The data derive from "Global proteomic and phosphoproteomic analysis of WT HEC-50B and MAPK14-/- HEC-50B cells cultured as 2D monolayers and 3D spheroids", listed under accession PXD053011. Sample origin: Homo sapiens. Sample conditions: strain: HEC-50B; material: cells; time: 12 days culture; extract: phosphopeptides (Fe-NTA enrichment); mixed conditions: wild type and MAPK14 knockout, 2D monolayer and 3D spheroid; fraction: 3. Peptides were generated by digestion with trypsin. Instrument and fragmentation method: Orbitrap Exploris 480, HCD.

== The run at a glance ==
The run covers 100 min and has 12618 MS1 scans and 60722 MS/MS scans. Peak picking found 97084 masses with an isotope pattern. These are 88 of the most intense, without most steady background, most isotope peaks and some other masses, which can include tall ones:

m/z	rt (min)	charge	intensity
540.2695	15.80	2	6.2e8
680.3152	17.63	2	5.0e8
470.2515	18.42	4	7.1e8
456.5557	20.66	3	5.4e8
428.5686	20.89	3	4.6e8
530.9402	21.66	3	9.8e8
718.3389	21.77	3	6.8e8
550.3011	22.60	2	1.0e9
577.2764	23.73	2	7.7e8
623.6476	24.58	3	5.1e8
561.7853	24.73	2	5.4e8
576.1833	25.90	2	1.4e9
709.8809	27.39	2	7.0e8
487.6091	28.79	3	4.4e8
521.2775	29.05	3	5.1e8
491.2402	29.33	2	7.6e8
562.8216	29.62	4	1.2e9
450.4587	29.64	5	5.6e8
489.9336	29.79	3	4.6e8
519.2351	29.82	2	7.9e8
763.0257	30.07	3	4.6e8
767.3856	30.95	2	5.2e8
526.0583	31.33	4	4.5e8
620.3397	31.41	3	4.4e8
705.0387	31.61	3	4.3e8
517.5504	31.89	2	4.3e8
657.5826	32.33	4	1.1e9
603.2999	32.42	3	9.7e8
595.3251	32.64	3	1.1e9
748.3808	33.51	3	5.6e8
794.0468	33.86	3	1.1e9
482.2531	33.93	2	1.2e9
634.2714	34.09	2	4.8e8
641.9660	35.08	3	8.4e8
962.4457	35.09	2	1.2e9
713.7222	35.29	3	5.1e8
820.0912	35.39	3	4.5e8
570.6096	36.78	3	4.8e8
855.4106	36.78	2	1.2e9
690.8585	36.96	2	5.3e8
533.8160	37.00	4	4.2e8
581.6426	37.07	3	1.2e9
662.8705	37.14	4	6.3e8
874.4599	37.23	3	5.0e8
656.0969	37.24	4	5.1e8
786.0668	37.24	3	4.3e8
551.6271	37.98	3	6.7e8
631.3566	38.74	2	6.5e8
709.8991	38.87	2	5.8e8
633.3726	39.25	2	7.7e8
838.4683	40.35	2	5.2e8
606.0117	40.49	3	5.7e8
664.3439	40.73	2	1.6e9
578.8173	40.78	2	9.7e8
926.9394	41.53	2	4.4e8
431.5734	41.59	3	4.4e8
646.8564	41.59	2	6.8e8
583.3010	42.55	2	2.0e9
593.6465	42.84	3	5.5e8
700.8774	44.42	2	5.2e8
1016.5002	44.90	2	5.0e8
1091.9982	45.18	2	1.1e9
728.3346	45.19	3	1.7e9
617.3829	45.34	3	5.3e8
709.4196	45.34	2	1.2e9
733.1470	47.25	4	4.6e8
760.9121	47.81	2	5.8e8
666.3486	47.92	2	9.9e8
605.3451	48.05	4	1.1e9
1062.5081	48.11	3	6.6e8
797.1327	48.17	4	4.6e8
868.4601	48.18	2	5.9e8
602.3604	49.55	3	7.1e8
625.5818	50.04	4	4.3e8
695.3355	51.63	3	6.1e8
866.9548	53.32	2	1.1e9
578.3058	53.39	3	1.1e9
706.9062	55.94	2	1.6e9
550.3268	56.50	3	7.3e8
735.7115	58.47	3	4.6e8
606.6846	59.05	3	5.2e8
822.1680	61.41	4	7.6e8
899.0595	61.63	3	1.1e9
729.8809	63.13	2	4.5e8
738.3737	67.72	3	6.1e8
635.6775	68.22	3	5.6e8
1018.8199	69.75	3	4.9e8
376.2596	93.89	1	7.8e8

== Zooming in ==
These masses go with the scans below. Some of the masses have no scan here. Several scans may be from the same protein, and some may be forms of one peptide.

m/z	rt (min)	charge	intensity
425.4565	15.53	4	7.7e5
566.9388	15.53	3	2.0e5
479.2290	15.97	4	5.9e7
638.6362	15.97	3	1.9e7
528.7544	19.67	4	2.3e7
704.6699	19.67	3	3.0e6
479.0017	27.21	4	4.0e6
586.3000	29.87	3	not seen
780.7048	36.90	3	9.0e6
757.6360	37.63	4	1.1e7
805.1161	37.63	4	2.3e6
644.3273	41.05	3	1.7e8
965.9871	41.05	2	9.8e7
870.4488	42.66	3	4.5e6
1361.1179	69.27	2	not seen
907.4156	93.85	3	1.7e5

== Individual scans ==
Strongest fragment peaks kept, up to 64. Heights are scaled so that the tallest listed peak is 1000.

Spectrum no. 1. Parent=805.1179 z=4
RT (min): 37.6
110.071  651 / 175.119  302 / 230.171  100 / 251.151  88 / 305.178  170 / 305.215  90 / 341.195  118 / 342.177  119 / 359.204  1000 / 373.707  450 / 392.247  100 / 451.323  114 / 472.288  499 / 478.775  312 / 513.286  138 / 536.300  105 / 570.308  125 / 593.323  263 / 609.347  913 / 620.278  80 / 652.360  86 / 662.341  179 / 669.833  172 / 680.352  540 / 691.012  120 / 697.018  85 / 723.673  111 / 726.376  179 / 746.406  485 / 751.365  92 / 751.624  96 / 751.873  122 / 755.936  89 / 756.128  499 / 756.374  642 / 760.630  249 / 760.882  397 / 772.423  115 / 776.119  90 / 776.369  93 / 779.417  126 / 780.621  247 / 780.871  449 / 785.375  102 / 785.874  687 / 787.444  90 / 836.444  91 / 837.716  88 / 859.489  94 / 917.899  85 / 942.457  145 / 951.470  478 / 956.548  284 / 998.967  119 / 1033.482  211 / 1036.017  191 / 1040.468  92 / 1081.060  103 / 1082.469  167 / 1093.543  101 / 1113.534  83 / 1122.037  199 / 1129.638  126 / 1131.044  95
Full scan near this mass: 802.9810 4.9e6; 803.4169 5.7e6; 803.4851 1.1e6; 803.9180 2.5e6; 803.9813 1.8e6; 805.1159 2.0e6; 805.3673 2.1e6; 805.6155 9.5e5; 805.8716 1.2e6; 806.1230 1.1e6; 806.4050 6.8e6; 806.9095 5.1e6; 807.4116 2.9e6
Suggested sequence: [TMTpro]-SGSGSVGNGSSRYS[Phospho]PSQNS[Phospho]PIHHIPSR picked at isotope +1
Confidence: 45%
Also possible: [TMTpro]-SGSGSVGNGSS[Phospho]RYSPSQNS[Phospho]PIHHIPSR picked at isotope +1 [15%]; [TMTpro]-SGSGSVGNGS[Phospho]SRYSPSQNS[Phospho]PIHHIPSR picked at isotope +1 [15%]; [TMTpro]-SGSGSVGN[Deamidated]GS[Phospho]SRYSPS[Phospho]QNSPIHHIPSR [10%]
Source protein: Bcl-2-associated transcription factor 1 (BCLAF1, Q9NYF8)
Fragment ions (top candidate): 175.119 [y1], 359.204 [y3], 472.288 [y4], 609.347 [y5], 305.178 [y5 2+], 746.406 [y6], 373.707 [y6 2+], 859.489 [y7], 956.548 [y8], 478.775 [y8 2+], 392.247 [b1], 536.300 [b3], 593.323 [b4], 680.352 [b5], 779.417 [b6], 836.444 [b7], 341.195 [y3-H2O], 342.177 [y3-NH3], 513.286 [y9-H3PO4 2+], 570.308 [y10-H3PO4 2+], 726.376 [y13-H3PO4 2+], 662.341 [b5-H2O], 917.899 [b16-NH3 2+], 652.360 [a5], 251.151 [int IH], 110.071 [immonium H], 305.215 [tag ion]

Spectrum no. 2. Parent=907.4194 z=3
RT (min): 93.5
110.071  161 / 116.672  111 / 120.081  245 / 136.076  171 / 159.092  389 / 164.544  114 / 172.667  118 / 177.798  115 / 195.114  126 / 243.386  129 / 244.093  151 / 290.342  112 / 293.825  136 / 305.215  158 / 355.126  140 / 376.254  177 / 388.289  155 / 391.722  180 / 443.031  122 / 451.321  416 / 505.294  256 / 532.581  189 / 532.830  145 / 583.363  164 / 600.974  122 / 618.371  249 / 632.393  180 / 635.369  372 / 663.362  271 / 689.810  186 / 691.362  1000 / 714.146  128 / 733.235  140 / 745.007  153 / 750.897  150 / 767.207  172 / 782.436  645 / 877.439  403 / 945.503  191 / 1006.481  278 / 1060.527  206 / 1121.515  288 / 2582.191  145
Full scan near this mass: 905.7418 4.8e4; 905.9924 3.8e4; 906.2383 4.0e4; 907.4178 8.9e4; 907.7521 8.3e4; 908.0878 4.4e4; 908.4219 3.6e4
Suggested sequence: [TMTpro]-AEGEWEDQEALDYFS[Phospho]DK[TMTpro]
Confidence: 90%
Also possible: none
Source protein: Bcl-2-associated transcription factor 1 (BCLAF1, Q9NYF8)
Fragment ions: 451.321 [y1], 376.254 [b1], 505.294 [b2], 691.362 [b4], 877.439 [b5], 1006.481 [b6], 1121.515 [b7], 635.369 [y3-H3PO4], 782.436 [y4-H3PO4], 391.722 [y4-H3PO4 2+], 945.503 [y5-H3PO4], 1060.527 [y6-H3PO4], 663.362 [a4], 244.093 [int DQ], 120.081 [immonium F], 136.076 [immonium Y], 159.092 [immonium W], 305.215 [tag ion]

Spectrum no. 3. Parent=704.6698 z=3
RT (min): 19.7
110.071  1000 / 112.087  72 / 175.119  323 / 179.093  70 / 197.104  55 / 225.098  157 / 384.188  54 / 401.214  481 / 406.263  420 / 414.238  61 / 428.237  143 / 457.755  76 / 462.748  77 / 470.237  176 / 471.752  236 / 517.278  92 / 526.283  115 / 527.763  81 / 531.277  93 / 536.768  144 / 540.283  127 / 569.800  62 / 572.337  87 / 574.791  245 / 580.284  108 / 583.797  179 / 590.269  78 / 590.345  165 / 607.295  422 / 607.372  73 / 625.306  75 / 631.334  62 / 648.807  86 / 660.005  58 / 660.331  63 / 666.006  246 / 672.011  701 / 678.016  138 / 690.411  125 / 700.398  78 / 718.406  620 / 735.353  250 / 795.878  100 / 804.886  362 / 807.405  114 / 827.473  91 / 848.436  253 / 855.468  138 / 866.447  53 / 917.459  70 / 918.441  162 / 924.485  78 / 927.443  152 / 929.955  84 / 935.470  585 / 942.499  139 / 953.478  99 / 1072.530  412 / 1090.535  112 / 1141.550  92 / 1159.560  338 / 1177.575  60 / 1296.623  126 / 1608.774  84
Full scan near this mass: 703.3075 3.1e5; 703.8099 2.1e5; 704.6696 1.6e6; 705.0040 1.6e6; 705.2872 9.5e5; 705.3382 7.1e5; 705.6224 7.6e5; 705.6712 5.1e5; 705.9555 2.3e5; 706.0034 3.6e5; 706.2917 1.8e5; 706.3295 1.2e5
Suggested sequence: [TMTpro]-TPSQHSHSIQHS[Phospho]PER
Confidence: 98%
Also possible: none
Source protein: Bcl-2-associated transcription factor 1 (BCLAF1, Q9NYF8)
Fragment ions: 175.119 [y1], 401.214 [y3], 406.263 [b1], 590.345 [b3], 718.406 [b4], 855.468 [b5], 428.237 [b5 2+], 942.499 [b6], 471.752 [b6 2+], 540.283 [b7 2+], 583.797 [b8 2+], 384.188 [y3-NH3], 470.237 [y4-H3PO4], 607.295 [y5-H3PO4], 735.353 [y6-H3PO4], 848.436 [y7-H3PO4], 935.470 [y8-H3PO4], 1072.530 [y9-H3PO4], 536.768 [y9-H3PO4 2+], 1159.560 [y10-H3PO4], 580.284 [y10-H3PO4 2+], 1296.623 [y11-H3PO4], 1608.774 [y14-H3PO4], 804.886 [y14-H3PO4 2+], 572.337 [b3-H2O], 700.398 [b4-H2O], 924.485 [b6-H2O], 462.748 [b6-H2O 2+], 531.277 [b7-H2O 2+], 574.791 [b8-H2O 2+], 631.334 [b9-H2O 2+], 807.405 [b12-H3PO4 2+], 690.411 [a4], 827.473 [a5], 672.011 [p-H3PO4 3+], 197.104 [int HS-CO], 225.098 [int HS], 110.071 [immonium H], 112.087 [immonium R-NH3]

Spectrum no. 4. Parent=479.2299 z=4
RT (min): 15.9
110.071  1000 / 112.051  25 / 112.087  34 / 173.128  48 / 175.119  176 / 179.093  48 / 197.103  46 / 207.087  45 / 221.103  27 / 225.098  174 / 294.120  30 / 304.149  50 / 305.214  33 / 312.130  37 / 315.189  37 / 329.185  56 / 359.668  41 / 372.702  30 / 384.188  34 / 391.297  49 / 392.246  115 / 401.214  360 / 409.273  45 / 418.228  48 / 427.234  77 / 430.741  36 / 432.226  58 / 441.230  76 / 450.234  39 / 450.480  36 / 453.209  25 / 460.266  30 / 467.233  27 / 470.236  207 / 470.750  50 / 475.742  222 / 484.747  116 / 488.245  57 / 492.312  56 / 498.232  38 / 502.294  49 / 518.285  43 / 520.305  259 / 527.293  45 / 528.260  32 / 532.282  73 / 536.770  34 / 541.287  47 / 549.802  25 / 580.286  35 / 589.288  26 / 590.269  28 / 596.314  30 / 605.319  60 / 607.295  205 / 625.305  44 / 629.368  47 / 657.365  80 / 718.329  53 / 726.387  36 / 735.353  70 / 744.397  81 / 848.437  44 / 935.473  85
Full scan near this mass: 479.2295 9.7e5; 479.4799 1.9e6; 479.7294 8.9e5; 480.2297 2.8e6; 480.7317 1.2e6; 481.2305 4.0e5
Against scan 3, this peptide measures about 198.10 Da lighter. Recurring here: scan 3's y1 and y3. Shifted by that mass, divided by the ion's charge: scan 3's b3 to 392.246 (b1 here), b4 to 520.305 (b2 here), b5 to 657.365 (b3 here), b5 2+ to 329.185 (b3 2+ here), b6 to 744.397 (b4 here).
Suggested sequence: [TMTpro]-SQHSHSIQHS[Phospho]PER
Confidence: 98%
Also possible: none
Source protein: Bcl-2-associated transcription factor 1 (BCLAF1, Q9NYF8)
Fragment ions: 175.119 [y1], 401.214 [y3], 392.246 [b1], 520.305 [b2], 657.365 [b3], 329.185 [b3 2+], 744.397 [b4], 372.702 [b4 2+], 441.230 [b5 2+], 484.747 [b6 2+], 541.287 [b7 2+], 605.319 [b8 2+], 384.188 [y3-NH3], 470.236 [y4-H3PO4], 607.295 [y5-H3PO4], 304.149 [y5-H3PO4 2+], 735.353 [y6-H3PO4], 848.437 [y7-H3PO4], 935.473 [y8-H3PO4], 536.770 [y9-H3PO4 2+], 580.286 [y10-H3PO4 2+], 502.294 [b2-H2O], 726.387 [b4-H2O], 432.226 [b5-H2O 2+], 475.742 [b6-H2O 2+], 532.282 [b7-H2O 2+], 596.314 [b8-H2O 2+], 492.312 [a2], 629.368 [a3], 197.103 [int HS-CO], 207.087 [int HS-H2O], 225.098 [int HS], 294.120 [int SHS-H2O], 312.130 [int SHS], 110.071 [immonium H], 112.087 [immonium R-NH3], 305.214 [tag ion]

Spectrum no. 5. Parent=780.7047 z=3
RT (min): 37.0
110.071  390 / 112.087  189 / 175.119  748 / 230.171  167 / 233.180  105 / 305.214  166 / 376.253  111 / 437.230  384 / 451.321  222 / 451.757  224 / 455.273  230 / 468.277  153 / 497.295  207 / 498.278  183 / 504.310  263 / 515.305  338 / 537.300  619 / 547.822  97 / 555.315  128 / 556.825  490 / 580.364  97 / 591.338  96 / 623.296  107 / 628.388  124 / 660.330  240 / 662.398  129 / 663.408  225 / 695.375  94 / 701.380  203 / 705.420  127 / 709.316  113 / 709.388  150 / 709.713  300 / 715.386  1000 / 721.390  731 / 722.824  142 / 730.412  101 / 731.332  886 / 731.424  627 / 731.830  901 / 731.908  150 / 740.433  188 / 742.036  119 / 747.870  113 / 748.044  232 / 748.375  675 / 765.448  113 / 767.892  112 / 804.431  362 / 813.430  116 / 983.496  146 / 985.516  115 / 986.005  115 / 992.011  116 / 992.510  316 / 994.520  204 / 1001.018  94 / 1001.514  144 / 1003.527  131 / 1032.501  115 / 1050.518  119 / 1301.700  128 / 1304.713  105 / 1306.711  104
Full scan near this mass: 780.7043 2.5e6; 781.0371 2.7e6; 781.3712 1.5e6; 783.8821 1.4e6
Suggested sequence: [TMTpro]-YS[Phospho]PSQNS[Phospho]PIHHIPSRR
Confidence: 80%
Also possible: [TMTpro]-YSPS[Phospho]QNS[Phospho]PIHHIPSRR [15%]
The doubt is over which residue is modified.
Source protein: Bcl-2-associated transcription factor 1 (BCLAF1, Q9NYF8)
Fragment ions (top candidate): 175.119 [y1], 515.305 [y4], 628.388 [y5], 765.448 [y6], 451.757 [y7 2+], 556.825 [y9 2+], 468.277 [b1], 497.295 [y4-H2O], 498.278 [y4-NH3], 547.822 [y9-H2O 2+], 591.338 [y10-H3PO4 2+], 804.431 [y14-H3PO4 2+], 537.300 [b2-H3PO4], 721.390 [b4-H3PO4], 748.044 [p-H3PO4 3+], 110.071 [immonium H], 112.087 [immonium R-NH3], 305.214 [tag ion]

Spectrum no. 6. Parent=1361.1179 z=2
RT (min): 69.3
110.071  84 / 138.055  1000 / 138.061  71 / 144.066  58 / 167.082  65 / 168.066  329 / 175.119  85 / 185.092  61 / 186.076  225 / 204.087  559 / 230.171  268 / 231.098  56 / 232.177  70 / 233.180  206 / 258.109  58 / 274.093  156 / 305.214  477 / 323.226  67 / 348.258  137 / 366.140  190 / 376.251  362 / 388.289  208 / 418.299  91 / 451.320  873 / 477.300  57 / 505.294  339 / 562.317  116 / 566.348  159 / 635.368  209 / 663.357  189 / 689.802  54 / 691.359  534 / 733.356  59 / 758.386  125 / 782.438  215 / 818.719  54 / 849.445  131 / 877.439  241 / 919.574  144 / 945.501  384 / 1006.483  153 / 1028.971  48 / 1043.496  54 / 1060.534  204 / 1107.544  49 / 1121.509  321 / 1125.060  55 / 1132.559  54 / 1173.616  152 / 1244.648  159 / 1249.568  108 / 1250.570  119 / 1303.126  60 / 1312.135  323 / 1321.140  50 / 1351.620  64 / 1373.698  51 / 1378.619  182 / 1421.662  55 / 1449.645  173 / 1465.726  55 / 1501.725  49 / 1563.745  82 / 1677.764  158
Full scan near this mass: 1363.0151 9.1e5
Suggested sequence: [TMTpro]-AEGEWEDQEALDYFS[Phospho]DK[TMTpro] picked at isotope +1
Confidence: 99%
Also possible: none
Source protein: Bcl-2-associated transcription factor 1 (BCLAF1, Q9NYF8)
Fragment ions: 451.320 [y1], 566.348 [y2], 733.356 [y3], 376.251 [b1], 505.294 [b2], 562.317 [b3], 691.359 [b4], 877.439 [b5], 1006.483 [b6], 1121.509 [b7], 1249.568 [b8], 1378.619 [b9], 1449.645 [b10], 1677.764 [b12], 635.368 [y3-H3PO4], 782.438 [y4-H3PO4], 945.501 [y5-H3PO4], 1060.534 [y6-H3PO4], 1173.616 [y7-H3PO4], 1244.648 [y8-H3PO4], 1373.698 [y9-H3PO4], 348.258 [a1], 477.300 [a2], 849.445 [a5], 1421.662 [a10], 1351.620 [p-H2O 2+], 258.109 [int QE], 305.214 [tag ion], 1250.570 [b8 M+1]

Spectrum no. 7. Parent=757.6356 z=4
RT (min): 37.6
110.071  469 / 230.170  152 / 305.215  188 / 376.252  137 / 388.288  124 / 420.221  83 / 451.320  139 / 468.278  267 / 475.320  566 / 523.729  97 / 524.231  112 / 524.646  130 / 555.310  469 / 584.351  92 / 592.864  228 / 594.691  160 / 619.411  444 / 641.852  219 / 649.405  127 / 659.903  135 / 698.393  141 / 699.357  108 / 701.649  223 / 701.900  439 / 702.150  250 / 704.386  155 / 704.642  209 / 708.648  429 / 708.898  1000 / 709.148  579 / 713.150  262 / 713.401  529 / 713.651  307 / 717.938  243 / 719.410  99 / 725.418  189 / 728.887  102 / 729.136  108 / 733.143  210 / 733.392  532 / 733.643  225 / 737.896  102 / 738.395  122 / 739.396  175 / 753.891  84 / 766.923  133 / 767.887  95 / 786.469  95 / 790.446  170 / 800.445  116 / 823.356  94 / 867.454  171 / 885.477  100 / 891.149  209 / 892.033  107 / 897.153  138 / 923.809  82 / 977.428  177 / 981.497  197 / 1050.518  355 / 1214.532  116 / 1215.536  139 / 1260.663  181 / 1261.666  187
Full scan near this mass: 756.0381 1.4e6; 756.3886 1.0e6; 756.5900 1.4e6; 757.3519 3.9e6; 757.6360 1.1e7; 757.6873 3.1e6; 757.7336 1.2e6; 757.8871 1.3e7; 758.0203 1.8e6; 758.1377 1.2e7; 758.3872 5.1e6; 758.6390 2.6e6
Suggested sequence: [TMTpro]-YSPSQNS[Phospho]PIHHIPSRRS[Phospho]PAK[TMTpro]
Confidence: 80%
Also possible: [TMTpro]-YSPSQNS[Phospho]PIHHIPS[Phospho]RRSPAK[TMTpro] [15%]
The doubt is over which residue is modified.
Source protein: Bcl-2-associated transcription factor 1 (BCLAF1, Q9NYF8)
Fragment ions (top candidate): 451.320 [y1], 619.411 [y3], 641.852 [y8 2+], 698.393 [y9 2+], 766.923 [y10 2+], 468.278 [b1], 555.310 [b2], 739.396 [b4], 867.454 [b5], 981.497 [b6], 592.864 [y8-H3PO4 2+], 649.405 [y9-H3PO4 2+], 717.938 [y10-H3PO4 2+], 786.469 [y11-H3PO4 2+], 1050.518 [b7-H3PO4], 1260.663 [b9-H3PO4], 699.357 [b10-H3PO4 2+], 767.887 [b11-H3PO4 2+], 733.143 [p-H3PO4 4+], 110.071 [immonium H], 305.215 [tag ion], 733.392 [p-H3PO4 4+ M+1], 733.643 [p-H3PO4 4+ M+2], 1261.666 [b9-H3PO4 M+1]

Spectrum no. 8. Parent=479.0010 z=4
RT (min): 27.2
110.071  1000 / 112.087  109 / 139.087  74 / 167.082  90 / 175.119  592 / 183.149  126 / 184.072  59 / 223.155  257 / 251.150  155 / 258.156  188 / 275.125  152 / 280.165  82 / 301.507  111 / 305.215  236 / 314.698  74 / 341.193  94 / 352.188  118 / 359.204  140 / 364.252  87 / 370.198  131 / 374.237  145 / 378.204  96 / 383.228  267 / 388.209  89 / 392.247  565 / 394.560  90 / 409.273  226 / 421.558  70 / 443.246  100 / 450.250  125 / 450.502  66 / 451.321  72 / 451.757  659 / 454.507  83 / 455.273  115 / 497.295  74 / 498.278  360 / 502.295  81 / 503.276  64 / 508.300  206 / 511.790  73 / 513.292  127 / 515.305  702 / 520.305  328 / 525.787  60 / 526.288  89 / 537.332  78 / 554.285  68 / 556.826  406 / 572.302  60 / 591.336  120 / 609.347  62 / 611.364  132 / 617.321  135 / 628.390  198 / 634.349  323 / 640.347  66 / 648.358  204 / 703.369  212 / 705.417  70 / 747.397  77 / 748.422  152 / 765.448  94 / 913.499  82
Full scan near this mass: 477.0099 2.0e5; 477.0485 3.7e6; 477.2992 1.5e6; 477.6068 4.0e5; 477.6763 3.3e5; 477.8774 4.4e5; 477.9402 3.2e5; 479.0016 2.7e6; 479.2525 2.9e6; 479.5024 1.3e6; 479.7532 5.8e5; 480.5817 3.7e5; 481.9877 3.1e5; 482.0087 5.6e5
Suggested sequence: [TMTpro]-SQNS[Phospho]PIHHIPSRR
Confidence: 99%
Also possible: none
Source protein: Bcl-2-associated transcription factor 1 (BCLAF1, Q9NYF8)
Fragment ions: 175.119 [y1], 515.305 [y4], 258.156 [y4 2+], 628.390 [y5], 314.698 [y5 2+], 765.448 [y6], 383.228 [y6 2+], 451.757 [y7 2+], 301.507 [y7 3+], 508.300 [y8 2+], 556.826 [y9 2+], 392.247 [b1], 520.305 [b2], 634.349 [b3], 497.295 [y4-H2O], 498.278 [y4-NH3], 611.364 [y5-NH3], 748.422 [y6-NH3], 443.246 [y7-NH3 2+], 591.336 [y10-H3PO4 2+], 648.358 [y11-H3PO4 2+], 502.295 [b2-H2O], 503.276 [b2-NH3], 617.321 [b3-NH3], 703.369 [b4-H3PO4], 913.499 [b6-H3PO4], 525.787 [b7-H3PO4 2+], 364.252 [a1], 454.507 [p-H3PO4 4+], 223.155 [int IH-CO], 251.150 [int IH], 275.125 [int HH], 341.193 [int PSR], 388.209 [int IHH], 110.071 [immonium H], 112.087 [immonium R-NH3], 305.215 [tag ion]

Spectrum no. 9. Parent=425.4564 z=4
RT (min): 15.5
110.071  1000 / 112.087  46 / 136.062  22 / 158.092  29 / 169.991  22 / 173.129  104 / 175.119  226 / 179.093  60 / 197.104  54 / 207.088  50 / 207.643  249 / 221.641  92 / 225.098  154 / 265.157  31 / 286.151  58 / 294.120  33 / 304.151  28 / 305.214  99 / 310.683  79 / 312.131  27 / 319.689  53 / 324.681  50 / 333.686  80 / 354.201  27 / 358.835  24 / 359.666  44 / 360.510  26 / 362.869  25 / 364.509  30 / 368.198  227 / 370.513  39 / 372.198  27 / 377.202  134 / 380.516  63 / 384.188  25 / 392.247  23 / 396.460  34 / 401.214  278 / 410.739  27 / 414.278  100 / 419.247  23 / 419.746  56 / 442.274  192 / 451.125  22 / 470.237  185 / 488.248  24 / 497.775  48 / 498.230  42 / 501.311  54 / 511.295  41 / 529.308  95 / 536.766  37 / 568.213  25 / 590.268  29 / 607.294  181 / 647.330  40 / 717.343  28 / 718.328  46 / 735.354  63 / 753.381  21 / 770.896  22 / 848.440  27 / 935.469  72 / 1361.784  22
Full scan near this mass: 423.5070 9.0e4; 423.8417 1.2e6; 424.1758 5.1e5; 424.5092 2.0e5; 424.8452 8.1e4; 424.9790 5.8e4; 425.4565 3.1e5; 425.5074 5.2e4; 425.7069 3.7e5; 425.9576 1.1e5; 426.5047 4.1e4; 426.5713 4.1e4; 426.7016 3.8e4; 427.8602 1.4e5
Relative to scan 4, this peptide measures about 215.09 Da lighter. The peaks in common include scan 4's y1 and y3. Moved by the same mass, divided by the ion's charge: scan 4's b3 to 442.274 (b1 here), b3 2+ to 221.641 (b1 2+ here), b4 to 529.308 (b2 here), b4 2+ to 265.157 (b2 2+ here), b5 2+ to 333.686 (b3 2+ here).
Suggested sequence: [TMTpro]-HSHSIQHS[Phospho]PER
Confidence: 99%
Also possible: none
Source protein: Bcl-2-associated transcription factor 1 (BCLAF1, Q9NYF8)
Fragment ions: 175.119 [y1], 401.214 [y3], 568.213 [y4], 442.274 [b1], 221.641 [b1 2+], 529.308 [b2], 265.157 [b2 2+], 333.686 [b3 2+], 377.202 [b4 2+], 497.775 [b6 2+], 158.092 [y1-NH3], 286.151 [y2-H2O], 384.188 [y3-NH3], 470.237 [y4-H3PO4], 607.294 [y5-H3PO4], 304.151 [y5-H3PO4 2+], 735.354 [y6-H3PO4], 848.440 [y7-H3PO4], 935.469 [y8-H3PO4], 536.766 [y9-H3PO4 2+], 511.295 [b2-H2O], 324.681 [b3-H2O 2+], 368.198 [b4-H2O 2+], 414.278 [a1], 501.311 [a2], 197.104 [int SH-CO], 207.088 [int SH-H2O], 225.098 [int SH], 294.120 [int SHS-H2O], 312.131 [int SHS], 110.071 [immonium H], 112.087 [immonium R-NH3], 305.214 [tag ion]

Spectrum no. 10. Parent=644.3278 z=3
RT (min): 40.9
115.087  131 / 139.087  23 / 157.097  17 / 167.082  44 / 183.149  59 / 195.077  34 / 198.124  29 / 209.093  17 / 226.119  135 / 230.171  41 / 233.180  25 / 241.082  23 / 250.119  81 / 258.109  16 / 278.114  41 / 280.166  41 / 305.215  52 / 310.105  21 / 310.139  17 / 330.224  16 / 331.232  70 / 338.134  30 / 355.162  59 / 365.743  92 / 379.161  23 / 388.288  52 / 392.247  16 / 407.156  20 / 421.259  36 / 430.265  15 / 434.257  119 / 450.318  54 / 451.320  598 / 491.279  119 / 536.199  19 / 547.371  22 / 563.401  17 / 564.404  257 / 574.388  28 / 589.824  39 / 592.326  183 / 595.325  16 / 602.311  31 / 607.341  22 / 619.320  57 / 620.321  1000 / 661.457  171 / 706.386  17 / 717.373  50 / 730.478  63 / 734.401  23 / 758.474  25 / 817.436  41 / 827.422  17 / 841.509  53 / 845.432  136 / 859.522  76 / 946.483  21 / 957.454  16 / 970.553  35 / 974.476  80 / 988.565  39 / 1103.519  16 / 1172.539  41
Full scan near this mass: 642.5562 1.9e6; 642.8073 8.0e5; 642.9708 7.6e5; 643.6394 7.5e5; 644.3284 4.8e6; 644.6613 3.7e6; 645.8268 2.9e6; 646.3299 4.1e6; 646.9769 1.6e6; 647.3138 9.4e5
Suggested sequence: [TMTpro]-EGEPQEES[Phospho]PLK[TMTpro]
Confidence: 99%
Also possible: none
Source protein: Bcl-2-associated transcription factor 1 (BCLAF1, Q9NYF8)
Fragment ions: 451.320 [y1], 564.404 [y2], 661.457 [y3], 331.232 [y3 2+], 434.257 [b1], 491.279 [b2], 620.321 [b3], 717.373 [b4], 845.432 [b5], 974.476 [b6], 1103.519 [b7], 730.478 [y4-H3PO4], 365.743 [y4-H3PO4 2+], 859.522 [y5-H3PO4], 430.265 [y5-H3PO4 2+], 988.565 [y6-H3PO4], 607.341 [y8-H3PO4 2+], 602.311 [b3-H2O], 827.422 [b5-H2O], 957.454 [b6-NH3], 1172.539 [b8-H3PO4], 592.326 [a3], 817.436 [a5], 946.483 [a6], 198.124 [int PQ-CO], 226.119 [int PQ], 258.109 [int QE], 355.162 [int EPQ], 305.215 [tag ion]

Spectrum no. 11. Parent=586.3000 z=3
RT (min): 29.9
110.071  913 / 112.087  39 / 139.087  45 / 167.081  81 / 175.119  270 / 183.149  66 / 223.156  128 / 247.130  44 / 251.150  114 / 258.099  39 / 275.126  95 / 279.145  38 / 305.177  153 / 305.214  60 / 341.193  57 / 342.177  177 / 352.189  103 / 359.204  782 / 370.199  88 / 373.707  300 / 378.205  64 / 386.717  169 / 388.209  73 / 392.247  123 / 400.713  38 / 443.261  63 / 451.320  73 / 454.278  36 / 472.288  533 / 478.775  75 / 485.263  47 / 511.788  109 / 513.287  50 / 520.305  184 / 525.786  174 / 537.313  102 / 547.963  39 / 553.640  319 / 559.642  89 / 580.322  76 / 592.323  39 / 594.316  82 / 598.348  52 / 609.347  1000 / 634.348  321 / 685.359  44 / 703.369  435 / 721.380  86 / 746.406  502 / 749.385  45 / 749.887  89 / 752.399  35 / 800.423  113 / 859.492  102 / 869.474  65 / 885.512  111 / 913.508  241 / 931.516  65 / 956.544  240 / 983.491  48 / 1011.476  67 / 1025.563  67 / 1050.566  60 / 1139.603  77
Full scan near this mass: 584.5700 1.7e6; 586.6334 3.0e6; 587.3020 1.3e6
Compared with scan 8, this peptide measures about 156.10 Da lighter. Shared peaks include that scan's b1, b2, b3 and y1. Shifted by that mass, divided by the ion's charge: scan 8's y4 to 359.204 (y3 here), y5 to 472.288 (y4 here), y6 to 609.347 (y5 here), y6 2+ to 305.177 (y5 2+ here), y7 2+ to 373.707 (y6 2+ here).
Suggested sequence: [TMTpro]-SQNS[Phospho]PIHHIPSR
Confidence: 99%
Also possible: none
Source protein: Bcl-2-associated transcription factor 1 (BCLAF1, Q9NYF8)
Fragment ions: 175.119 [y1], 359.204 [y3], 472.288 [y4], 609.347 [y5], 305.177 [y5 2+], 746.406 [y6], 373.707 [y6 2+], 859.492 [y7], 956.544 [y8], 478.775 [y8 2+], 392.247 [b1], 520.305 [b2], 634.348 [b3], 1011.476 [b6], 341.193 [y3-H2O], 342.177 [y3-NH3], 454.278 [y4-H2O], 592.323 [y5-NH3], 1025.563 [y9-H3PO4], 513.287 [y9-H3PO4 2+], 1139.603 [y10-H3PO4], 703.369 [b4-H3PO4], 800.423 [b5-H3PO4], 913.508 [b6-H3PO4], 1050.566 [b7-H3PO4], 525.786 [b7-H3PO4 2+], 594.316 [b8-H3PO4 2+], 983.491 [a6], 553.640 [p-H3PO4 3+], 223.156 [int IH-CO], 247.130 [int HH-CO], 251.150 [int IH], 275.126 [int HH], 388.209 [int IHH], 485.263 [int PIHH], 598.348 [int PIHHI], 110.071 [immonium H], 112.087 [immonium R-NH3], 305.214 [tag ion]

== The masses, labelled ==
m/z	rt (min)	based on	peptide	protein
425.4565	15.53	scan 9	[TMTpro]-HSHSIQHS[Phospho]PER	BCLAF1
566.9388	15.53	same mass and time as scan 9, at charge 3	[TMTpro]-HSHSIQHS[Phospho]PER	BCLAF1
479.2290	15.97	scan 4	[TMTpro]-SQHSHSIQHS[Phospho]PER	BCLAF1
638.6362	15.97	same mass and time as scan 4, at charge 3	[TMTpro]-SQHSHSIQHS[Phospho]PER	BCLAF1
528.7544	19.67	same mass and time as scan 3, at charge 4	[TMTpro]-TPSQHSHSIQHS[Phospho]PER	BCLAF1
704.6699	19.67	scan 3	[TMTpro]-TPSQHSHSIQHS[Phospho]PER	BCLAF1
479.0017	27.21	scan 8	[TMTpro]-SQNS[Phospho]PIHHIPSRR	BCLAF1
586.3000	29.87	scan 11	[TMTpro]-SQNS[Phospho]PIHHIPSR	BCLAF1
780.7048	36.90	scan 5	[TMTpro]-YS[Phospho]PSQNS[Phospho]PIHHIPSRR (site uncertain)	BCLAF1
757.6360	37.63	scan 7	[TMTpro]-YSPSQNS[Phospho]PIHHIPSRRS[Phospho]PAK[TMTpro] (site uncertain)	BCLAF1
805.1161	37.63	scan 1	[TMTpro]-SGSGSVGNGSSRYS[Phospho]PSQNS[Phospho]PIHHIPSR picked at isotope +1 (modification uncertain)	BCLAF1
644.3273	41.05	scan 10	[TMTpro]-EGEPQEES[Phospho]PLK[TMTpro]	BCLAF1
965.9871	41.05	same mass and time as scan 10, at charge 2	[TMTpro]-EGEPQEES[Phospho]PLK[TMTpro]	BCLAF1
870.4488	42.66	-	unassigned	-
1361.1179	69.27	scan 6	[TMTpro]-AEGEWEDQEALDYFS[Phospho]DK[TMTpro] picked at isotope +1	BCLAF1
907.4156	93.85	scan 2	[TMTpro]-AEGEWEDQEALDYFS[Phospho]DK[TMTpro]	BCLAF1

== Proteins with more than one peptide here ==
- Scans 1, 2, 3, 4, 5, 6, 7, 8, 9, 10 and 11: 10 peptides of Bcl-2-associated transcription factor 1 (BCLAF1, Q9NYF8). These scans cover residues 170-180, 257-303 and 371-387 of its 920 residues.